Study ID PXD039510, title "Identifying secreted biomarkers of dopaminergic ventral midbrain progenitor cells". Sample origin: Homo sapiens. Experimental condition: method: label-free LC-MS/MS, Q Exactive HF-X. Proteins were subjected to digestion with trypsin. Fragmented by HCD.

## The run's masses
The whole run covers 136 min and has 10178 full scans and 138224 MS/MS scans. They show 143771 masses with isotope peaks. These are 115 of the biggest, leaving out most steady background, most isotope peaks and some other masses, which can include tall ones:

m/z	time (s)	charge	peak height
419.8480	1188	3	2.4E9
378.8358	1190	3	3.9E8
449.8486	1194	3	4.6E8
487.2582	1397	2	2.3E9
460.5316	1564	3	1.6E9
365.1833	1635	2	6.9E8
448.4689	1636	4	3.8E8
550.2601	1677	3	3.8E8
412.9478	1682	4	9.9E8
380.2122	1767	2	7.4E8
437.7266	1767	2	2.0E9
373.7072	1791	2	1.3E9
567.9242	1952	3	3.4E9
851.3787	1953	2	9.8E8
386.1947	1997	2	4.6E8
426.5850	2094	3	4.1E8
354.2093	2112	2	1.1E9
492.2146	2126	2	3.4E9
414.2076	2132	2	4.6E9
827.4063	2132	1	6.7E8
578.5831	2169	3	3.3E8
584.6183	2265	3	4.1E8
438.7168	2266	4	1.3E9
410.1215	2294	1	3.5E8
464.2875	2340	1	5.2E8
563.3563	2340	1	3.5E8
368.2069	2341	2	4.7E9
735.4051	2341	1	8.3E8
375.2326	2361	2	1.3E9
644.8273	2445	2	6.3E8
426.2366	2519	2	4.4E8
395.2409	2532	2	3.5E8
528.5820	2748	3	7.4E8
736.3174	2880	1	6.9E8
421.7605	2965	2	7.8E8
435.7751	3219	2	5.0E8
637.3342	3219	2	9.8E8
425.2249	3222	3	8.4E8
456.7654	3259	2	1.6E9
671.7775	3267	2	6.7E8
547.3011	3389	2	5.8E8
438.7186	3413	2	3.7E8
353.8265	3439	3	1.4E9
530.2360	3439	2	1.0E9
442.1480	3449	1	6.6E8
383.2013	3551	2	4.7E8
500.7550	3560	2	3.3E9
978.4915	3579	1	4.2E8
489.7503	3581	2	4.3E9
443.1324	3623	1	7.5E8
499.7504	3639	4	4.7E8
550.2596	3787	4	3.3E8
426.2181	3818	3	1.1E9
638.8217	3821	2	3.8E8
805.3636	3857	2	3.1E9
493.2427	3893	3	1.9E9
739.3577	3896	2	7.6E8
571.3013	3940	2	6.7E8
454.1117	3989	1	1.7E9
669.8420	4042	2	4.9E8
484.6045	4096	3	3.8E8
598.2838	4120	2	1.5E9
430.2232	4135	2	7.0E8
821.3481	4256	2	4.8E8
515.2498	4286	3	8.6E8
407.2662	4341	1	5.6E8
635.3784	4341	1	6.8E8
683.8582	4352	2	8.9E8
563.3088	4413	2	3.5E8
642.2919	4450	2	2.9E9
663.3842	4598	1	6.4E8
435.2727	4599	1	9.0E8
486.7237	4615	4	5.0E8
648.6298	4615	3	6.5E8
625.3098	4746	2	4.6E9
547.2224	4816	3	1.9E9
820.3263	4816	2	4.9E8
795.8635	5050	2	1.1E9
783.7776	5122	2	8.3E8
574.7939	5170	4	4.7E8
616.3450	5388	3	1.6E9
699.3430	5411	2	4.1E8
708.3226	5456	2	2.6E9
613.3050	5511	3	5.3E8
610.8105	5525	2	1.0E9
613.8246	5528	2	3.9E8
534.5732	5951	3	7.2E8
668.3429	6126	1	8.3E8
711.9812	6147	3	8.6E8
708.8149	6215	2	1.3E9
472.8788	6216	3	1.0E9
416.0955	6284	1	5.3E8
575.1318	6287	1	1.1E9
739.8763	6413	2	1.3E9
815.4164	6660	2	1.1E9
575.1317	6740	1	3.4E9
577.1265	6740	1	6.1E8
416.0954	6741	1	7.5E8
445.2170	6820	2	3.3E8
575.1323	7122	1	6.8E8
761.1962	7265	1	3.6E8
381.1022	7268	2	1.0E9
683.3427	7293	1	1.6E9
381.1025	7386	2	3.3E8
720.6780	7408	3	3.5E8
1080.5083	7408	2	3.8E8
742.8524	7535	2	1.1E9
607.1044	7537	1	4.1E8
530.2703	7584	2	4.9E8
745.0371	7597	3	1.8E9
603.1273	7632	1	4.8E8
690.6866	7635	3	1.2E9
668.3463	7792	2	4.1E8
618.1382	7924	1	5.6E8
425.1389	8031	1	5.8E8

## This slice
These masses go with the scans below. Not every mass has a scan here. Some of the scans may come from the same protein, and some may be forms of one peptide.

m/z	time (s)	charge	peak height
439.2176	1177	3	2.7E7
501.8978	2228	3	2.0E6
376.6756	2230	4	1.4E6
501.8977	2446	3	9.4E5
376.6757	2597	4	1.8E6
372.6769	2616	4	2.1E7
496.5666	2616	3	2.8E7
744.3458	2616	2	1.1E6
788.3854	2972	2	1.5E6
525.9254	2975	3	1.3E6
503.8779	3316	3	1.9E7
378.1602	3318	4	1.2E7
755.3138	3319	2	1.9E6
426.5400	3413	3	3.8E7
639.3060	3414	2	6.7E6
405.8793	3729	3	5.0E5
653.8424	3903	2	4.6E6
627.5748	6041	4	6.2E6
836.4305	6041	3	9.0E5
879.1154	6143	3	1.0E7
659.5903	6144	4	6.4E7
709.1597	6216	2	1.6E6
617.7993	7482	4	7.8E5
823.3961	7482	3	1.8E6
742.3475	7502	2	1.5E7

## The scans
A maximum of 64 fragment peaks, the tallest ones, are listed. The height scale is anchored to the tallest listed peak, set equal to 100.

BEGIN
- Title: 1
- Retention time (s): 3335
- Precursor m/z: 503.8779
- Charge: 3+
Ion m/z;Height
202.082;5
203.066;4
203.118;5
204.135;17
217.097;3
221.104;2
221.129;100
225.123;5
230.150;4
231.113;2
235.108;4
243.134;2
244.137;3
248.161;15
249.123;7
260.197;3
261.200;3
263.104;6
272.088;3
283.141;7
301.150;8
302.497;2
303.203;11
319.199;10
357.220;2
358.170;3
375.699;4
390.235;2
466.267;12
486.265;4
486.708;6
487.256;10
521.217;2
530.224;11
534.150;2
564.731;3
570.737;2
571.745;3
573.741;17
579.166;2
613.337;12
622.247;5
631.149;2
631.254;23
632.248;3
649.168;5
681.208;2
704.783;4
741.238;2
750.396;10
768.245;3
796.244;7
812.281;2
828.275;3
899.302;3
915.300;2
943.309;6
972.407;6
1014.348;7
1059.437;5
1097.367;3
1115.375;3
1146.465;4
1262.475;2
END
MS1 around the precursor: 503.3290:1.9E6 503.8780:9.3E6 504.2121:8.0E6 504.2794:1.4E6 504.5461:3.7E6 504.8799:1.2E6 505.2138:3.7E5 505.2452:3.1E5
Identified fragments: 203.066 -> internal DS, 221.129 -> a2, 225.123 -> y4-NH3^2, 230.150 -> y2-H2O, 231.113 -> b2-H2O, 235.108 -> internal FD-CO, 248.161 -> y2, 249.123 -> b2, 263.104 -> internal FD, 319.199 -> y3, 375.699 -> y6^2, 466.267 -> y4, 486.708 -> y7^2, 521.217 -> y8-H2O^2, 530.224 -> y8^2, 564.731 -> y9-H2O^2, 573.741 -> y9^2, 613.337 -> y5, 622.247 -> y10-H2O^2, 631.254 -> y10^2, 704.783 -> y11^2, 750.396 -> y6, 972.407 -> y7, 1059.437 -> y8, 1146.465 -> y9, 1262.475 -> b10
Candidate: TFDSSC[Cysteinyl]HFFATK
Assignment confidence: 90%
Not ruled out: nothing close
Source protein: SPARC (SPARC, P09486)

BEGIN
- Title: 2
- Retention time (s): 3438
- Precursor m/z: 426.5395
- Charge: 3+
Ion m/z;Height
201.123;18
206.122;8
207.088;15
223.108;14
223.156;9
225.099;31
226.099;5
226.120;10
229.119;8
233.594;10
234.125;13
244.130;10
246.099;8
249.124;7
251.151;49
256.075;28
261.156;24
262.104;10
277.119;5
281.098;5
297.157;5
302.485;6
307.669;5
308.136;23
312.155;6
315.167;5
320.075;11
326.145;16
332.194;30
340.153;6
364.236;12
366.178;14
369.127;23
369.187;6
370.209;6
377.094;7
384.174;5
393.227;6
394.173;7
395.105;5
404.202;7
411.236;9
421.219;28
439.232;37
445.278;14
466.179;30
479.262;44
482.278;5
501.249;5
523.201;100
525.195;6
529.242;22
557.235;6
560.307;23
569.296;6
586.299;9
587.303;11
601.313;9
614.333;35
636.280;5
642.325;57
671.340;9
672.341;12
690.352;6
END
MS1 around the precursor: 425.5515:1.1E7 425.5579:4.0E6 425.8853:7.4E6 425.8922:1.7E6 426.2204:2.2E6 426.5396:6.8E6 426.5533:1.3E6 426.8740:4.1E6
Identified fragments: 223.156 -> a2, 233.594 -> y3^2, 251.151 -> b2, 262.104 -> y4^2, 364.236 -> b3, 366.178 -> internal HLD, 369.127 -> y2, 377.094 -> internal GPC[Cysteinyl], 466.179 -> y3, 479.262 -> b4, 523.201 -> y4, 529.242 -> internal HLDY, 614.333 -> a5, 636.280 -> y5, 642.325 -> b5
Candidate: LHLDYIGPC[Cysteinyl]K
Assignment confidence: 90%
Not ruled out: nothing close
Source protein: SPARC (SPARC, P09486)

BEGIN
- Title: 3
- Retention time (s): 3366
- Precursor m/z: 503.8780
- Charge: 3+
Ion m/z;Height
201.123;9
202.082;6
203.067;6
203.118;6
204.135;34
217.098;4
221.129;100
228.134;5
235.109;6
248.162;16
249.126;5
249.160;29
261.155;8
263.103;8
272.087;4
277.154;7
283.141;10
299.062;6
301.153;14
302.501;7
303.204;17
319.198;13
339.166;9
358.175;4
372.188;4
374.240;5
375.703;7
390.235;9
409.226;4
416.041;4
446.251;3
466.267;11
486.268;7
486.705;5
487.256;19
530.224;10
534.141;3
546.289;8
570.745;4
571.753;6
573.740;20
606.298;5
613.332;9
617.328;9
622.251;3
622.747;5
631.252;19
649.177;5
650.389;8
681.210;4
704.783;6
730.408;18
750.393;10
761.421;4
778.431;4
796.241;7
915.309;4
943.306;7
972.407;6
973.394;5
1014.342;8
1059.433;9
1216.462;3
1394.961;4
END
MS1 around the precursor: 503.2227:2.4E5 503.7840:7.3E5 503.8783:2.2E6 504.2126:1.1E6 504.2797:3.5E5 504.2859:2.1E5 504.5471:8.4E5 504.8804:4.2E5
Same precursor as scan 1. Shared peaks include scan 1's y6^2, y7, y7^2, y8, y8^2, y9^2, y10^2 and y11^2.
Identified fragments: 203.067 -> internal DS, 221.129 -> a2, 235.109 -> internal FD-CO, 248.162 -> y2, 249.126 -> b2, 263.103 -> internal FD, 319.198 -> y3, 375.703 -> y6^2, 466.267 -> y4, 486.705 -> y7^2, 530.224 -> y8^2, 534.141 -> internal SSC[Cysteinyl]H, 573.740 -> y9^2, 613.332 -> y5, 622.251 -> y10-H2O^2, 622.747 -> y10-NH3^2, 631.252 -> y10^2, 704.783 -> y11^2, 750.393 -> y6, 972.407 -> y7, 1059.433 -> y8
Candidate: TFDSSC[Cysteinyl]HFFATK
Assignment confidence: 90%
Not ruled out: nothing close
Source protein: SPARC (SPARC, P09486)

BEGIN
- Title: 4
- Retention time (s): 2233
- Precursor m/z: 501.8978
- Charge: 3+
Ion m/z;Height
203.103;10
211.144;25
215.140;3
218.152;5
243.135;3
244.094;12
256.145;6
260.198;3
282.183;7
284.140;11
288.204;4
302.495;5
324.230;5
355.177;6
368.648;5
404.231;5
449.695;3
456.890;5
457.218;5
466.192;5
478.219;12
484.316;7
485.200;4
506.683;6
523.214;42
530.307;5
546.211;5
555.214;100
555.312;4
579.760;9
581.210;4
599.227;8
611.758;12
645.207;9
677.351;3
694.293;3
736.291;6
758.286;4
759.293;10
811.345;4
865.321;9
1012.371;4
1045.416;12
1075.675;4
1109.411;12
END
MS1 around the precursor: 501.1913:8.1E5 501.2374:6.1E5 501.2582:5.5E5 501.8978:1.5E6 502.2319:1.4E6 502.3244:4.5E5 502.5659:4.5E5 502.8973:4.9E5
Identified fragments: 203.103 -> internal TT, 211.144 -> internal PL, 282.183 -> b3, 324.230 -> internal PLI, 368.648 -> y5^2, 478.219 -> y11^3, 506.683 -> y7^2, 523.214 -> y8-CH4SO^2, 546.211 -> y8-H2O^2, 555.214 -> y8^2, 579.760 -> y9-CH4SO^2, 581.210 -> y4-H2O, 599.227 -> y4, 611.758 -> y9^2, 736.291 -> y5, 865.321 -> y6, 1012.371 -> y7, 1045.416 -> y8-CH4SO, 1109.411 -> y8
Candidate: APLIPM[Oxidation]EHC[Cysteinyl]TTR
Assignment confidence: 85%
Not ruled out: something else 15%
Source protein: SPARC (SPARC, P09486)

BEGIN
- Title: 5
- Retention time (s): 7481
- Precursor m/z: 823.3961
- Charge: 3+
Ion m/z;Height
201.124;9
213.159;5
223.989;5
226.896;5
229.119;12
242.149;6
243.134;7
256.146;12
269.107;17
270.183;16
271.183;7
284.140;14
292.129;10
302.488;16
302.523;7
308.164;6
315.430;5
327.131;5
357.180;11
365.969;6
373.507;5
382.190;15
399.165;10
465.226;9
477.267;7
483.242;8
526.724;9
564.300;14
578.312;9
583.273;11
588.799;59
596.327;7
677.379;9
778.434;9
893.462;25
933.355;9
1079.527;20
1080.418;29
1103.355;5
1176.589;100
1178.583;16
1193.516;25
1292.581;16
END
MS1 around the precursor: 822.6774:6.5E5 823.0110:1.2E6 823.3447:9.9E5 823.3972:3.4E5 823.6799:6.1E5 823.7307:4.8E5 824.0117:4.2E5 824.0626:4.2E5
Identified fragments: 201.124 -> internal LS, 213.159 -> internal IV, 256.146 -> internal PW-CO, 269.107 -> b2, 284.140 -> internal PW, 382.190 -> b3, 399.165 -> internal PWD, 465.226 -> b4-H2O, 477.267 -> y4, 483.242 -> b4, 564.300 -> y5, 578.312 -> b5-H2O, 588.799 -> y10^2, 596.327 -> b5, 677.379 -> y6, 778.434 -> y7, 893.462 -> y8, 933.355 -> b7, 1079.527 -> y9, 1080.418 -> b8, 1176.589 -> y10, 1193.516 -> b9, 1292.581 -> b10
Candidate: MHITLC[Cysteinyl]DFIVPWDTLSTTQK
Assignment confidence: 85%
Not ruled out: something else 15%
Source protein: Metalloproteinase inhibitor 2 (TIMP2, P16035)

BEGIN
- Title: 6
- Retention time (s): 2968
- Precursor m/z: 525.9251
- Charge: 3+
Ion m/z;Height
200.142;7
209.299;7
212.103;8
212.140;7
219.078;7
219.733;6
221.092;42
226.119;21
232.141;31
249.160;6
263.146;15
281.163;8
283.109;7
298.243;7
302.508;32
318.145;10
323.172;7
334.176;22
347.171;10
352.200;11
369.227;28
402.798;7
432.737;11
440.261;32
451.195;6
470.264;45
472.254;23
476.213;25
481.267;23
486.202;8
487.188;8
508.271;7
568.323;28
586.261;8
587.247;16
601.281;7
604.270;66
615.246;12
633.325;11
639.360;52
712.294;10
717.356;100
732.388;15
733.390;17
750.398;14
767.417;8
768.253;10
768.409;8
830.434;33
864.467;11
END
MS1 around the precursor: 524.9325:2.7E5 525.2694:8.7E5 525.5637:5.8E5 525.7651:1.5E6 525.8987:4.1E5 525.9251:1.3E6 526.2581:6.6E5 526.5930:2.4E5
Identified fragments: 226.119 -> b3, 323.172 -> internal PPQ, 352.200 -> y3-NH3, 369.227 -> y3, 432.737 -> y8^2, 440.261 -> y4, 481.267 -> y9^2, 486.202 -> b5, 487.188 -> internal PMEE, 568.323 -> y5, 587.247 -> a6, 615.246 -> b6, 639.360 -> y6, 712.294 -> b7, 750.398 -> y7-NH3, 767.417 -> y7, 864.467 -> y8
Candidate: AGPMEEPPQAQAPPR
Assignment confidence: 99%
Not ruled out: nothing close
Source protein: Drebrin (DBN1, Q16643)

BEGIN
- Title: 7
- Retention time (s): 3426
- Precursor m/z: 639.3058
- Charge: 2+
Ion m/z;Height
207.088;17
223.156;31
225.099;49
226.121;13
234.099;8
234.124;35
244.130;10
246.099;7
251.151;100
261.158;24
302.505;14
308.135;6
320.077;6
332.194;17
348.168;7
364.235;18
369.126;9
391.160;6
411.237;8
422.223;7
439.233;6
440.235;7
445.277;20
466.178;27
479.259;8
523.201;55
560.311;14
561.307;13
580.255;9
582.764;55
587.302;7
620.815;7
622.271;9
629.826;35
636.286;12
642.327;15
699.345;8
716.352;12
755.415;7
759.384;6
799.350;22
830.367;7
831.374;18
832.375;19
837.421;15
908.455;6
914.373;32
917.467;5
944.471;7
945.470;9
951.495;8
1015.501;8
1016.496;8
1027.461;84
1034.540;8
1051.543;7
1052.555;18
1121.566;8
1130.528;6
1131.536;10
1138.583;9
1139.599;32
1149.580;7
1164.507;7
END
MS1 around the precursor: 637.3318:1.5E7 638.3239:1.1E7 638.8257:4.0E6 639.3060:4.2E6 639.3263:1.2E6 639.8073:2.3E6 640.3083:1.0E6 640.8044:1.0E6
Same neutral mass as scan 2, in a different charge state and at about the same time. Shared peaks include that scan's b2, b3, b4, b5, y2, y3, y4 and y5.
Identified fragments: 223.156 -> a2, 251.151 -> b2, 364.235 -> b3, 369.126 -> y2, 466.178 -> y3, 479.259 -> b4, 523.201 -> y4, 582.764 -> y9^2, 636.286 -> y5, 642.327 -> b5, 755.415 -> b6, 799.350 -> y6, 914.373 -> y7, 1027.461 -> y8, 1164.507 -> y9
Candidate: LHLDYIGPC[Cysteinyl]K
Assignment confidence: 90%
Not ruled out: nothing close
Source protein: SPARC (SPARC, P09486)

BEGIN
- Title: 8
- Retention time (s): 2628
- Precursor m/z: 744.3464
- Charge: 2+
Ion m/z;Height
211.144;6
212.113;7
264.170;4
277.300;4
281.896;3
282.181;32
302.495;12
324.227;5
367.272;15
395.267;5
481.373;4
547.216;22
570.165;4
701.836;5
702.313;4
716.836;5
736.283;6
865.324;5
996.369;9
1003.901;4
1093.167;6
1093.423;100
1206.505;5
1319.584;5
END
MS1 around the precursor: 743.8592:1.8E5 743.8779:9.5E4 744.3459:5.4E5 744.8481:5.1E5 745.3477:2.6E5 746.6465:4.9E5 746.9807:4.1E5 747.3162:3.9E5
Relative to scan 4, this peptide measures about 15.99 Da lighter. Shared peaks include scan 4's b3, y5 and y6. Moved by the same mass, divided by the ion's charge: that scan's y7 to 996.369, y8 to 1093.423, y8^2 to 547.216.
Identified fragments: 211.144 -> internal PL, 264.170 -> b3-H2O, 282.181 -> b3, 324.227 -> internal PLI, 367.272 -> a4, 395.267 -> b4, 547.216 -> y8^2, 736.283 -> y5, 865.324 -> y6, 996.369 -> y7, 1093.423 -> y8, 1206.505 -> y9, 1319.584 -> y10
Candidate: APLIPMEHC[Cysteinyl]TTR
Assignment confidence: 85%
Not ruled out: something else 15%
Source protein: SPARC (SPARC, P09486)

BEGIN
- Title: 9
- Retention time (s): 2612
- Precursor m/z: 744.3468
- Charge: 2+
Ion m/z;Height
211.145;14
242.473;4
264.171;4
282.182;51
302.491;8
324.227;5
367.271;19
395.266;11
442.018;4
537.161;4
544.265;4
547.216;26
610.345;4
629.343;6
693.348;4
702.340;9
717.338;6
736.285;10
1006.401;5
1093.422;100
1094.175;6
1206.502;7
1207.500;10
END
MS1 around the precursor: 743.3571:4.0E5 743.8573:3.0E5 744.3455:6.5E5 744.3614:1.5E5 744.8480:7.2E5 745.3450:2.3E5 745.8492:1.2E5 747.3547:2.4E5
Identified fragments: 211.145 -> internal PL, 264.171 -> b3-H2O, 282.182 -> b3, 324.227 -> internal PLI, 367.271 -> a4, 395.266 -> b4, 547.216 -> y8^2, 736.285 -> y5, 1093.422 -> y8, 1206.502 -> y9, 1207.500 -> y9 M+1
Candidate: APLIPMEHC[Cysteinyl]TTR
Assignment confidence: 35%
Not ruled out: something else 65%
Source protein: SPARC (SPARC, P09486), if the peptide is right

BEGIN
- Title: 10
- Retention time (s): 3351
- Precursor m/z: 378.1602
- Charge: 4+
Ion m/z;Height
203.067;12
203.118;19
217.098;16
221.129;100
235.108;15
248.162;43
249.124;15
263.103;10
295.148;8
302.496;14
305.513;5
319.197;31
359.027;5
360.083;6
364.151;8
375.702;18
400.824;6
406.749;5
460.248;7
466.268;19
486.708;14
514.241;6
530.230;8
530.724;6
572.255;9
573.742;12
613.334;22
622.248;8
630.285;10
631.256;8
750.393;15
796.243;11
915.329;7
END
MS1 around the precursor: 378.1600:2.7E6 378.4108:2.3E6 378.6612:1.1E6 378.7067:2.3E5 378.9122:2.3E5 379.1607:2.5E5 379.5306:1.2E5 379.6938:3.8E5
The same neutral mass as scan 1, in a different charge state and at about the same time. Shared peaks include that scan's y4, y5, y6, y6^2, y7^2, y8^2, y9^2 and y10^2.
Identified fragments: 203.067 -> internal DS, 221.129 -> a2, 235.108 -> internal FD-CO, 248.162 -> y2, 249.124 -> b2, 263.103 -> internal FD, 319.197 -> y3, 360.083 -> internal C[Cysteinyl]H, 364.151 -> b3, 375.702 -> y6^2, 466.268 -> y4, 486.708 -> y7^2, 530.230 -> y8^2, 573.742 -> y9^2, 613.334 -> y5, 622.248 -> y10-H2O^2, 631.256 -> y10^2, 750.393 -> y6
Candidate: TFDSSC[Cysteinyl]HFFATK
Assignment confidence: 90%
Not ruled out: nothing close
Source protein: SPARC (SPARC, P09486)

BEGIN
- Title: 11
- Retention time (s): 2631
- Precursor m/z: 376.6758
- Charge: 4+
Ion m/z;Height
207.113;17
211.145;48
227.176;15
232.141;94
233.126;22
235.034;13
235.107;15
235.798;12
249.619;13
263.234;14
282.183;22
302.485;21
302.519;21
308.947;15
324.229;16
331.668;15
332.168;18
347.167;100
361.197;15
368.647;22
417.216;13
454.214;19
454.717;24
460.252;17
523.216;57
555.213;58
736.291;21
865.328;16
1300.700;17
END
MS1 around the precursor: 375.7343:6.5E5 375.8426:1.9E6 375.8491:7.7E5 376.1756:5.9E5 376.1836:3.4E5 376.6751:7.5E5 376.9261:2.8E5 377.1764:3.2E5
Identified fragments: 282.183 -> b3, 368.647 -> y5^2, 555.213 -> y8^2, 736.291 -> y5, 865.328 -> y6
Candidate: APLIP[Oxidation]MEHC[Cysteinyl]TTR
Assignment confidence: 20%
Not ruled out: APLIPM[Oxidation]EHC[Cysteinyl]TTR 15%; something else 65%
The doubt is over which residue is modified.
Source protein: SPARC (SPARC, P09486), if the peptide is right

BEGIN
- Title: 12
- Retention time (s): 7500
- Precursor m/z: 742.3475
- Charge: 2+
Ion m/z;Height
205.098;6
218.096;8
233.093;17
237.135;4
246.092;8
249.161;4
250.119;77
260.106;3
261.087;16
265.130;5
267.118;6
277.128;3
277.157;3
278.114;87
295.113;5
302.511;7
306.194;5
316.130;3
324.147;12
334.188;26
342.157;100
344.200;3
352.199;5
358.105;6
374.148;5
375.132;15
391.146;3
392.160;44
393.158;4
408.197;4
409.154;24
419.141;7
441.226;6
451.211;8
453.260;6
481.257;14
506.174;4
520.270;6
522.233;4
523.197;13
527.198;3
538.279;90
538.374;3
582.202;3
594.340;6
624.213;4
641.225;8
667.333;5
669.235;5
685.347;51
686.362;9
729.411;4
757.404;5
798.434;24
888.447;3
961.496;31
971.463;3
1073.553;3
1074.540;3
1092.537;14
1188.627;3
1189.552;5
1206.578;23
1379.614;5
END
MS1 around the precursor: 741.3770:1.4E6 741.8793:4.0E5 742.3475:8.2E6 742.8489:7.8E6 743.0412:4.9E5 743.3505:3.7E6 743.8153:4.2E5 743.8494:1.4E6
Identified fragments: 205.098 -> y1, 218.096 -> internal NM-CO, 237.135 -> internal VH, 246.092 -> internal NM, 249.161 -> internal YI-CO, 250.119 -> a2, 260.106 -> b2-H2O, 261.087 -> b2-NH3, 267.118 -> internal MY-CO, 277.157 -> internal YI, 278.114 -> b2, 295.113 -> internal MY, 324.147 -> y2-H2O, 334.188 -> internal PVH, 342.157 -> y2, 344.200 -> internal FPV, 374.148 -> b3-H2O, 375.132 -> b3-NH3, 392.160 -> b3, 408.197 -> internal MYI, 409.154 -> internal YNM, 441.226 -> y3, 481.257 -> y7^2, 506.174 -> b4-NH3, 520.270 -> y4-H2O, 523.197 -> b4, 538.279 -> y4, 669.235 -> b5-NH3, 685.347 -> y5, 798.434 -> y6, 961.496 -> y7, 1092.537 -> y8, 1189.552 -> y9-NH3, 1206.578 -> y9
Candidate: NYNMYIFPVHW
Assignment confidence: 99%
Not ruled out: nothing close
Source protein: SPARC (SPARC, P09486)

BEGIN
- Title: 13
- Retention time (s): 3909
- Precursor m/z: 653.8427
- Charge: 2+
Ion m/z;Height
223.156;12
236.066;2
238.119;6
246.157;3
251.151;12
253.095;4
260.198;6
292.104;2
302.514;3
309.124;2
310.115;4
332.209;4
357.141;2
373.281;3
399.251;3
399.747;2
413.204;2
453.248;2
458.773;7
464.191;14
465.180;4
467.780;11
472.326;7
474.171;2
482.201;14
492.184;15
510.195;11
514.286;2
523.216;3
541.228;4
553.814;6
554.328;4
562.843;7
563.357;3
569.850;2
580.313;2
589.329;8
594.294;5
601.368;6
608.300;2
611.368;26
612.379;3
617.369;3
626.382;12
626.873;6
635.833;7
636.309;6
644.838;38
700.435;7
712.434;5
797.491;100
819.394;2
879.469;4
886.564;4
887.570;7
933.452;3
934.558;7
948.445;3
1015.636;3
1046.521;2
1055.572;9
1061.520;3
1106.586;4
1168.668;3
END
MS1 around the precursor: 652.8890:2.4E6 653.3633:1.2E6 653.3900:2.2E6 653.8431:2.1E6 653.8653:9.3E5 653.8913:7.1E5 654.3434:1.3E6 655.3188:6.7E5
Identified fragments: 246.157 -> y2, 253.095 -> internal DH, 310.115 -> internal GDH, 399.251 -> y7^2, 458.773 -> y8-H2O^2, 467.780 -> y8^2, 472.326 -> y4, 482.201 -> a5, 492.184 -> b5-H2O, 510.195 -> b5, 580.313 -> y11-H2O^2, 589.329 -> y11^2, 601.368 -> y5, 644.838 -> prec-H2O^2, 700.435 -> y6, 797.491 -> y7, 934.558 -> y8, 948.445 -> b9, 1061.520 -> b10, 1106.586 -> y10
Candidate: EAGDHPVELLAR
Assignment confidence: 99%
Not ruled out: nothing close
Source protein: SPARC (SPARC, P09486)

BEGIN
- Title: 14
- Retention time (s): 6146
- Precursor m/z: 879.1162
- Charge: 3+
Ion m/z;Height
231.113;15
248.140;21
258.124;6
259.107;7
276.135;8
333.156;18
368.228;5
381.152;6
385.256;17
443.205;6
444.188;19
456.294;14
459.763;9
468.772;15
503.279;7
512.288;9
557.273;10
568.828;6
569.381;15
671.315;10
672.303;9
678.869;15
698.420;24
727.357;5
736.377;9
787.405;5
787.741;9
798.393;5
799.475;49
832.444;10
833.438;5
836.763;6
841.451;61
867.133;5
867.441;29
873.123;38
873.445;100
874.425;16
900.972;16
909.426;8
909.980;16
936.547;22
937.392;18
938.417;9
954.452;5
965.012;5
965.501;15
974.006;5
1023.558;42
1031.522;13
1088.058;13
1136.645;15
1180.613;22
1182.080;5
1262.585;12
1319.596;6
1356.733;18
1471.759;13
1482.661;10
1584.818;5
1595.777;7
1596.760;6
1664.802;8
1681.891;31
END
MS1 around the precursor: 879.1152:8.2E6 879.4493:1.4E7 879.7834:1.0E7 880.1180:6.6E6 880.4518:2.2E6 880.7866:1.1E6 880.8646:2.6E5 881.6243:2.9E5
Identified fragments: 248.140 -> a2, 258.124 -> b2-H2O, 259.107 -> b2-NH3, 276.135 -> b2, 333.156 -> b3, 368.228 -> y3-NH3, 381.152 -> internal DQH, 385.256 -> y3, 443.205 -> b4-H2O, 444.188 -> b4-NH3, 456.294 -> y4, 459.763 -> y8-H2O^2, 468.772 -> y8^2, 503.279 -> y9-H2O^2, 512.288 -> y9^2, 557.273 -> b5-NH3, 568.828 -> y10^2, 569.381 -> y5, 671.315 -> b6-H2O, 672.303 -> b6-NH3, 678.869 -> y12^2, 698.420 -> y6, 736.377 -> y13^2, 787.405 -> y21^3, 787.741 -> y21^3 M+1, 799.475 -> y7, 832.444 -> y15-H2O^2, 841.451 -> y15^2, 873.123 -> prec-H2O^3, 873.445 -> prec-NH3^3, 900.972 -> y16-H2O^2, 909.980 -> y16^2, 954.452 -> b8, 965.012 -> y17-H2O^2, 965.501 -> y17-NH3^2, 974.006 -> y17^2, 1023.558 -> y9, 1031.522 -> y18^2, 1088.058 -> y19^2, 1136.645 -> y10, 1180.613 -> y21^2, 1262.585 -> b11-NH3, 1319.596 -> b12-NH3, 1356.733 -> y12, 1471.759 -> y13, 1482.661 -> b13-NH3, 1681.891 -> y15
Candidate: QFGQLDQHPIDGYLSHTELAPLR
Assignment confidence: 99%
Not ruled out: nothing close
Source protein: SPARC (SPARC, P09486)

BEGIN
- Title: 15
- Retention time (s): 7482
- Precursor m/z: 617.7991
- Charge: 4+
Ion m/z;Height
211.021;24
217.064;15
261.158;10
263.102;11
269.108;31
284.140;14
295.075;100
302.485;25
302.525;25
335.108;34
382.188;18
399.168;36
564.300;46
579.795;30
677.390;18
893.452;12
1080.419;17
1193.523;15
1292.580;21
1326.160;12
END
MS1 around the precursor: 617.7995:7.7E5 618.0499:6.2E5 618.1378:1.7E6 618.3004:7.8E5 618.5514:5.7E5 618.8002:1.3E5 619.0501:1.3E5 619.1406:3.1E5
Identified fragments: 261.158 -> internal FI, 263.102 -> internal DF, 269.108 -> b2, 284.140 -> internal PW, 382.188 -> b3, 399.168 -> internal PWD, 564.300 -> y5, 579.795 -> y10-H2O^2, 677.390 -> y6, 893.452 -> y8, 1080.419 -> b8, 1193.523 -> b9, 1292.580 -> b10
Candidate: MHITLC[Cysteinyl]DFIVPWDTLSTTQK
Assignment confidence: 35%
Not ruled out: something else 65%
Source protein: Metalloproteinase inhibitor 2 (TIMP2, P16035), if the peptide is right

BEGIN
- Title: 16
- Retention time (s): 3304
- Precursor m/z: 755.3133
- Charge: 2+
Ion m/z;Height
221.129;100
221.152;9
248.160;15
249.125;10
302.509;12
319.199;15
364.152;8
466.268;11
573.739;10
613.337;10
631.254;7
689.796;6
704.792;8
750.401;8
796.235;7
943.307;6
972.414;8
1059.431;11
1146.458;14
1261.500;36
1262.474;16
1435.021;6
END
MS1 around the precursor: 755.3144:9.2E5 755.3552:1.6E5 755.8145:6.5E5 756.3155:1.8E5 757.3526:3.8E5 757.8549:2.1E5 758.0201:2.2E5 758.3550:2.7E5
Same neutral mass as scan 3, at another charge. The peaks in common include scan 3's y4, y5, y6, y7, y8, y9^2, y10^2 and y11^2.
Identified fragments: 221.129 -> a2, 248.160 -> y2, 249.125 -> b2, 319.199 -> y3, 364.152 -> b3, 466.268 -> y4, 573.739 -> y9^2, 613.337 -> y5, 631.254 -> y10^2, 704.792 -> y11^2, 750.401 -> y6, 972.414 -> y7, 1059.431 -> y8, 1146.458 -> y9, 1261.500 -> y10, 1262.474 -> b10
Candidate: TFDSSC[Cysteinyl]HFFATK
Assignment confidence: 90%
Not ruled out: nothing close
Source protein: SPARC (SPARC, P09486)

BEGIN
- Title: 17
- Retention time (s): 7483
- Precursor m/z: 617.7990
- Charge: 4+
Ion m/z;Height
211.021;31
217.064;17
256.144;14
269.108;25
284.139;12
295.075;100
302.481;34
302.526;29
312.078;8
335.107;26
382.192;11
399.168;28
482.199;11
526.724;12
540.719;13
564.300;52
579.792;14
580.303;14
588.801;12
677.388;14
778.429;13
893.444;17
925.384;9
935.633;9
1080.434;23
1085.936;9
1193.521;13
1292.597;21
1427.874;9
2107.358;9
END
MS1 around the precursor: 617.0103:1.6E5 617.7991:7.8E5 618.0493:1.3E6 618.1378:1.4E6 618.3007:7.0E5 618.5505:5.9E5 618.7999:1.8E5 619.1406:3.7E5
Identified fragments: 269.108 -> b2, 382.192 -> b3, 399.168 -> internal PWD, 540.719 -> b8^2, 564.300 -> y5, 579.792 -> y10-H2O^2, 588.801 -> y10^2, 677.388 -> y6, 778.429 -> y7, 1080.434 -> b8, 1193.521 -> b9, 1292.597 -> b10
Candidate: MHITLC[Cysteinyl]DFIVPWDTLSTTQK
Assignment confidence: 35%
Not ruled out: something else 65%
Source protein: Metalloproteinase inhibitor 2 (TIMP2, P16035), if the peptide is right

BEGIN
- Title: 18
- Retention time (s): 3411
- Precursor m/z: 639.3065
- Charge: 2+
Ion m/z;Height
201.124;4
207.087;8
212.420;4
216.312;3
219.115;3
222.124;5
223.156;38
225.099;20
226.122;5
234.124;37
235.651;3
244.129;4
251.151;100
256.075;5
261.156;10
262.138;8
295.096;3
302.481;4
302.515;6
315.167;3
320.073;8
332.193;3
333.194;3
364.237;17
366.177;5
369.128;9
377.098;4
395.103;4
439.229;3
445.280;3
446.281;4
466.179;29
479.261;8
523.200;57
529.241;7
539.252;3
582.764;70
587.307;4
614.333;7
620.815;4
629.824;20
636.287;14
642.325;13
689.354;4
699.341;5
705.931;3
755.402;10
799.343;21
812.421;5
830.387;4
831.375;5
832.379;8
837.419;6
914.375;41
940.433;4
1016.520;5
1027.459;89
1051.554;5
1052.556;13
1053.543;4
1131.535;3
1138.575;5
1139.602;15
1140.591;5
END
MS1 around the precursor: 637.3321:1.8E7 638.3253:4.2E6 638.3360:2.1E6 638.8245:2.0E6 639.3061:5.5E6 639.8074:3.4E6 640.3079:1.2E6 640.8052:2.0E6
Same precursor as scan 7 and at about the same time. The peaks in common include that scan's y2, y3, y4, y5, y6, y7, y8 and y9^2.
Identified fragments: 223.156 -> a2, 251.151 -> b2, 320.073 -> internal PC[Cysteinyl], 364.237 -> b3, 366.177 -> internal HLD, 369.128 -> y2, 377.098 -> internal GPC[Cysteinyl], 466.179 -> y3, 479.261 -> b4, 523.200 -> y4, 529.241 -> internal HLDY, 582.764 -> y9^2, 614.333 -> a5, 636.287 -> y5, 642.325 -> b5, 755.402 -> b6, 799.343 -> y6, 914.375 -> y7, 1027.459 -> y8
Candidate: LHLDYIGPC[Cysteinyl]K
Assignment confidence: 90%
Not ruled out: nothing close
Source protein: SPARC (SPARC, P09486)

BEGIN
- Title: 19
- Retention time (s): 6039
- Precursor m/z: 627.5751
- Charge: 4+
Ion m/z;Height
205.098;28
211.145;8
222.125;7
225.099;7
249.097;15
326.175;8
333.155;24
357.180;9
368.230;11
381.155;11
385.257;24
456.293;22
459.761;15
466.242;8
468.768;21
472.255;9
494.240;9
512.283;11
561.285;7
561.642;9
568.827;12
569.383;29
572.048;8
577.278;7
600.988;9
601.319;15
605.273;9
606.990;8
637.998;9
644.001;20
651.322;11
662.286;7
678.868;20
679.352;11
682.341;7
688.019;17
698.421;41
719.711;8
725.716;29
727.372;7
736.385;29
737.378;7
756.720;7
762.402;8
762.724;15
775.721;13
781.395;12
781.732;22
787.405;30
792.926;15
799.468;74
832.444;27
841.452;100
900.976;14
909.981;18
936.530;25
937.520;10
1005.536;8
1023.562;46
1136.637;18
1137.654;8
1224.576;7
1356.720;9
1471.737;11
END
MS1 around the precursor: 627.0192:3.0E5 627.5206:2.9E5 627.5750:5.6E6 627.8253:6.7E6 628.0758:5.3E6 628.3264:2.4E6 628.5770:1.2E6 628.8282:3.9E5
Compared with scan 14, this peptide measures about 128.06 Da lighter. Recurring here: that scan's y10, y10^2, y12, y12^2, y13^2, y15^2, y16^2 and y21^3. Moved by the same mass: that scan's b3 to 205.098 (b2 here).
Identified fragments: 205.098 -> b2, 211.145 -> internal PI, 225.099 -> internal SH, 326.175 -> internal PID, 333.155 -> b3, 357.180 -> internal QLD, 368.230 -> y3-NH3, 381.155 -> internal DQH, 385.257 -> y3, 456.293 -> y4, 459.761 -> y8-H2O^2, 468.768 -> y8^2, 494.240 -> internal LDQH, 512.283 -> y9^2, 568.827 -> y10^2, 569.383 -> y5, 606.990 -> y16^3, 678.868 -> y12^2, 688.019 -> y18^3, 698.421 -> y6, 725.716 -> y19^3, 727.372 -> y13-H2O^2, 736.385 -> y13^2, 787.405 -> y21^3, 792.926 -> y14^2, 799.468 -> y7, 832.444 -> y15-H2O^2, 841.452 -> y15^2, 900.976 -> y16-H2O^2, 909.981 -> y16^2, 936.530 -> y8, 1023.562 -> y9, 1136.637 -> y10, 1356.720 -> y12
Candidate: FGQLDQHPIDGYLSHTELAPLR
Assignment confidence: 99%
Not ruled out: nothing close
Source protein: SPARC (SPARC, P09486)

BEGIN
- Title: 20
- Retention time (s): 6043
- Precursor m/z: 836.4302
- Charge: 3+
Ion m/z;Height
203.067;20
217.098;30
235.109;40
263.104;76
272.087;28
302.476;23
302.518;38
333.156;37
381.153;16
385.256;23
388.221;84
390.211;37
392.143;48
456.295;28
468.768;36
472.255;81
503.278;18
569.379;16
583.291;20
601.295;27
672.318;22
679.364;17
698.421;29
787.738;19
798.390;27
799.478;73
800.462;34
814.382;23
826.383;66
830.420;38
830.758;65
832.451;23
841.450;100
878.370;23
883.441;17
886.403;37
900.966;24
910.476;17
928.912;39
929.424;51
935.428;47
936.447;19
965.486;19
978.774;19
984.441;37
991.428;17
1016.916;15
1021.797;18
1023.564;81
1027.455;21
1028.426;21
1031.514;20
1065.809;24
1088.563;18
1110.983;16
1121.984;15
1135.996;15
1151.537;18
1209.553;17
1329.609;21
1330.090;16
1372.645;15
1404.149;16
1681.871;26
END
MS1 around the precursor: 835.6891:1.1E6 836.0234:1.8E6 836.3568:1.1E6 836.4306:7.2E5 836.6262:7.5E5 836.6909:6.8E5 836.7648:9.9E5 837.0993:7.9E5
Same neutral mass as scan 19, at another charge and at about the same time. Recurring here: scan 19's y3, y4, y5, y6, y7, y8^2, y9 and y15^2.
Identified fragments: 333.156 -> b3, 381.153 -> internal DQH, 385.256 -> y3, 456.295 -> y4, 468.768 -> y8^2, 503.278 -> y9-H2O^2, 569.379 -> y5, 698.421 -> y6, 798.390 -> a7, 799.478 -> y7, 826.383 -> b7, 830.420 -> prec-H2O^3, 830.758 -> prec-NH3^3, 832.451 -> y15-H2O^2, 841.450 -> y15^2, 900.966 -> y16-H2O^2, 965.486 -> y17-NH3^2, 1023.564 -> y9, 1031.514 -> y18^2, 1151.537 -> b10, 1681.871 -> y15
Candidate: FGQLDQHPIDGYLSHTELAPLR
Assignment confidence: 99%
Not ruled out: nothing close
Source protein: SPARC (SPARC, P09486)

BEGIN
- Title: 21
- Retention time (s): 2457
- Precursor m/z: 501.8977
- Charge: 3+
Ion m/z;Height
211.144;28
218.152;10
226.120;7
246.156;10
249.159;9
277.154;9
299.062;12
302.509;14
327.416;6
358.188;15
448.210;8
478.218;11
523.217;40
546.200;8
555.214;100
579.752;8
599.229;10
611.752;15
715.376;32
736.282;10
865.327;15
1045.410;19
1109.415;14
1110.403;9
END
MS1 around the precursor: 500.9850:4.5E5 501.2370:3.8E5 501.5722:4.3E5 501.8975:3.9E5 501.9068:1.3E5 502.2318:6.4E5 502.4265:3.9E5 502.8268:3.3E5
Identified fragments: 211.144 -> internal PL, 478.218 -> y11^3, 546.200 -> y8-H2O^2, 555.214 -> y8^2, 579.752 -> y9-CH4SO^2, 599.229 -> y4, 611.752 -> y9^2, 736.282 -> y5, 865.327 -> y6, 1045.410 -> y8-CH4SO, 1109.415 -> y8
Candidate: APLIPM[Oxidation]EHC[Cysteinyl]TTR
Assignment confidence: 20%
Not ruled out: APLIP[Oxidation]MEHC[Cysteinyl]TTR 20%; something else 60%
The doubt is over which residue is modified.
Source protein: SPARC (SPARC, P09486), if the peptide is right

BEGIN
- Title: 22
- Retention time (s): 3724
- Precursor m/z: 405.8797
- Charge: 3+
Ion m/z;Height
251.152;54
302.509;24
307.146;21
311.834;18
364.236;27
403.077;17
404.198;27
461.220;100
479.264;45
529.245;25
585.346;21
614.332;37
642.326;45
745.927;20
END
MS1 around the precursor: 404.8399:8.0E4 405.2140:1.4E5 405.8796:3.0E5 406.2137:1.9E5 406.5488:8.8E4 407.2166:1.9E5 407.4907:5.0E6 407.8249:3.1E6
Compared with scan 2, this peptide measures about 61.98 Da lighter. Recurring here: scan 2's b2, b3, b4 and b5. Moved by the same mass: that scan's y2 to 307.146, y3 to 404.198, y4 to 461.220.
Identified fragments: 251.152 -> b2, 307.146 -> y2, 364.236 -> b3, 404.198 -> y3, 461.220 -> y4, 479.264 -> b4, 529.245 -> internal HLDY, 614.332 -> a5, 642.326 -> b5
Candidate: LHLDYIGPC[Carbamidomethyl]K
Assignment confidence: 99%
Not ruled out: nothing close
Source protein: SPARC (SPARC, P09486)

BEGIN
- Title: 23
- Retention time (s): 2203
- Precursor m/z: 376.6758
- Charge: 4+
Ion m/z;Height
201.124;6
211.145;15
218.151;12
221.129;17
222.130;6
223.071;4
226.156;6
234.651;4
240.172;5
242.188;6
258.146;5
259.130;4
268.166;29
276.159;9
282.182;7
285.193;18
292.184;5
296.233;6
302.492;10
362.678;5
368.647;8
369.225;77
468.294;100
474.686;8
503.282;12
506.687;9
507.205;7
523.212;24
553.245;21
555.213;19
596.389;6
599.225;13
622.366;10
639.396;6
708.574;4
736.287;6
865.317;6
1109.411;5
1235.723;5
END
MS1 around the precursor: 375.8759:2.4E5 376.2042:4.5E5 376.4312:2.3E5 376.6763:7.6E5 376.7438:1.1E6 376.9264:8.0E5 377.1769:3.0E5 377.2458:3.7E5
Identified fragments: 282.182 -> b3, 368.647 -> y5^2, 474.686 -> y7-CH4SO^2, 506.687 -> y7^2, 523.212 -> y8-CH4SO^2, 555.213 -> y8^2, 599.225 -> y4, 736.287 -> y5, 1109.411 -> y8
Candidate: APLIPM[Oxidation]EHC[Cysteinyl]TTR
Assignment confidence: 35%
Not ruled out: something else 65%
Source protein: SPARC (SPARC, P09486), if the peptide is right

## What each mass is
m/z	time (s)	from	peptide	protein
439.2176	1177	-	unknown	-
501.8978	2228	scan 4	APLIPM[Oxidation]EHC[Cysteinyl]TTR	SPARC
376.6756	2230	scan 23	APLIPM[Oxidation]EHC[Cysteinyl]TTR (only a guess)	SPARC, if the peptide is right
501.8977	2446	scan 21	APLIPM[Oxidation]EHC[Cysteinyl]TTR (only a guess)	SPARC, if the peptide is right
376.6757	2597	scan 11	APLIP[Oxidation]MEHC[Cysteinyl]TTR (only a guess)	SPARC, if the peptide is right
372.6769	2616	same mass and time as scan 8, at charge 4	APLIPMEHC[Cysteinyl]TTR	SPARC
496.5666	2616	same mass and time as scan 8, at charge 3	APLIPMEHC[Cysteinyl]TTR	SPARC
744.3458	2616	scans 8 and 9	APLIPMEHC[Cysteinyl]TTR	SPARC
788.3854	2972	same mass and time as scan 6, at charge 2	AGPMEEPPQAQAPPR	DBN1
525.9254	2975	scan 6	AGPMEEPPQAQAPPR	DBN1
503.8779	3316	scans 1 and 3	TFDSSC[Cysteinyl]HFFATK	SPARC
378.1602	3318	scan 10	TFDSSC[Cysteinyl]HFFATK	SPARC
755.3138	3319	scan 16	TFDSSC[Cysteinyl]HFFATK	SPARC
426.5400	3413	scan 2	LHLDYIGPC[Cysteinyl]K	SPARC
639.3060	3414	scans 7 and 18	LHLDYIGPC[Cysteinyl]K	SPARC
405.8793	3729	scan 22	LHLDYIGPC[Carbamidomethyl]K	SPARC
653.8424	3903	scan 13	EAGDHPVELLAR	SPARC
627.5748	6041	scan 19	FGQLDQHPIDGYLSHTELAPLR	SPARC
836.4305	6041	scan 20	FGQLDQHPIDGYLSHTELAPLR	SPARC
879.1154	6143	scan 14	QFGQLDQHPIDGYLSHTELAPLR	SPARC
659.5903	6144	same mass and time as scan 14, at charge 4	QFGQLDQHPIDGYLSHTELAPLR	SPARC
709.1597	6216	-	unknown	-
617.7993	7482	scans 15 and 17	MHITLC[Cysteinyl]DFIVPWDTLSTTQK (only a guess)	TIMP2, if the peptide is right
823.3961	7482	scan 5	MHITLC[Cysteinyl]DFIVPWDTLSTTQK	TIMP2
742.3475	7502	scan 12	NYNMYIFPVHW	SPARC

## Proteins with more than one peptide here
- Scans 1, 2, 3, 4, 7, 8, 10, 12, 13, 14, 16, 18, 19, 20 and 22: 7 peptides of SPARC (SPARC, P09486). These scans cover residues 118-129, 141-150, 207-218 and 223-268 of its 303 residues. Scans 9, 11, 21 and 23 may belong here too.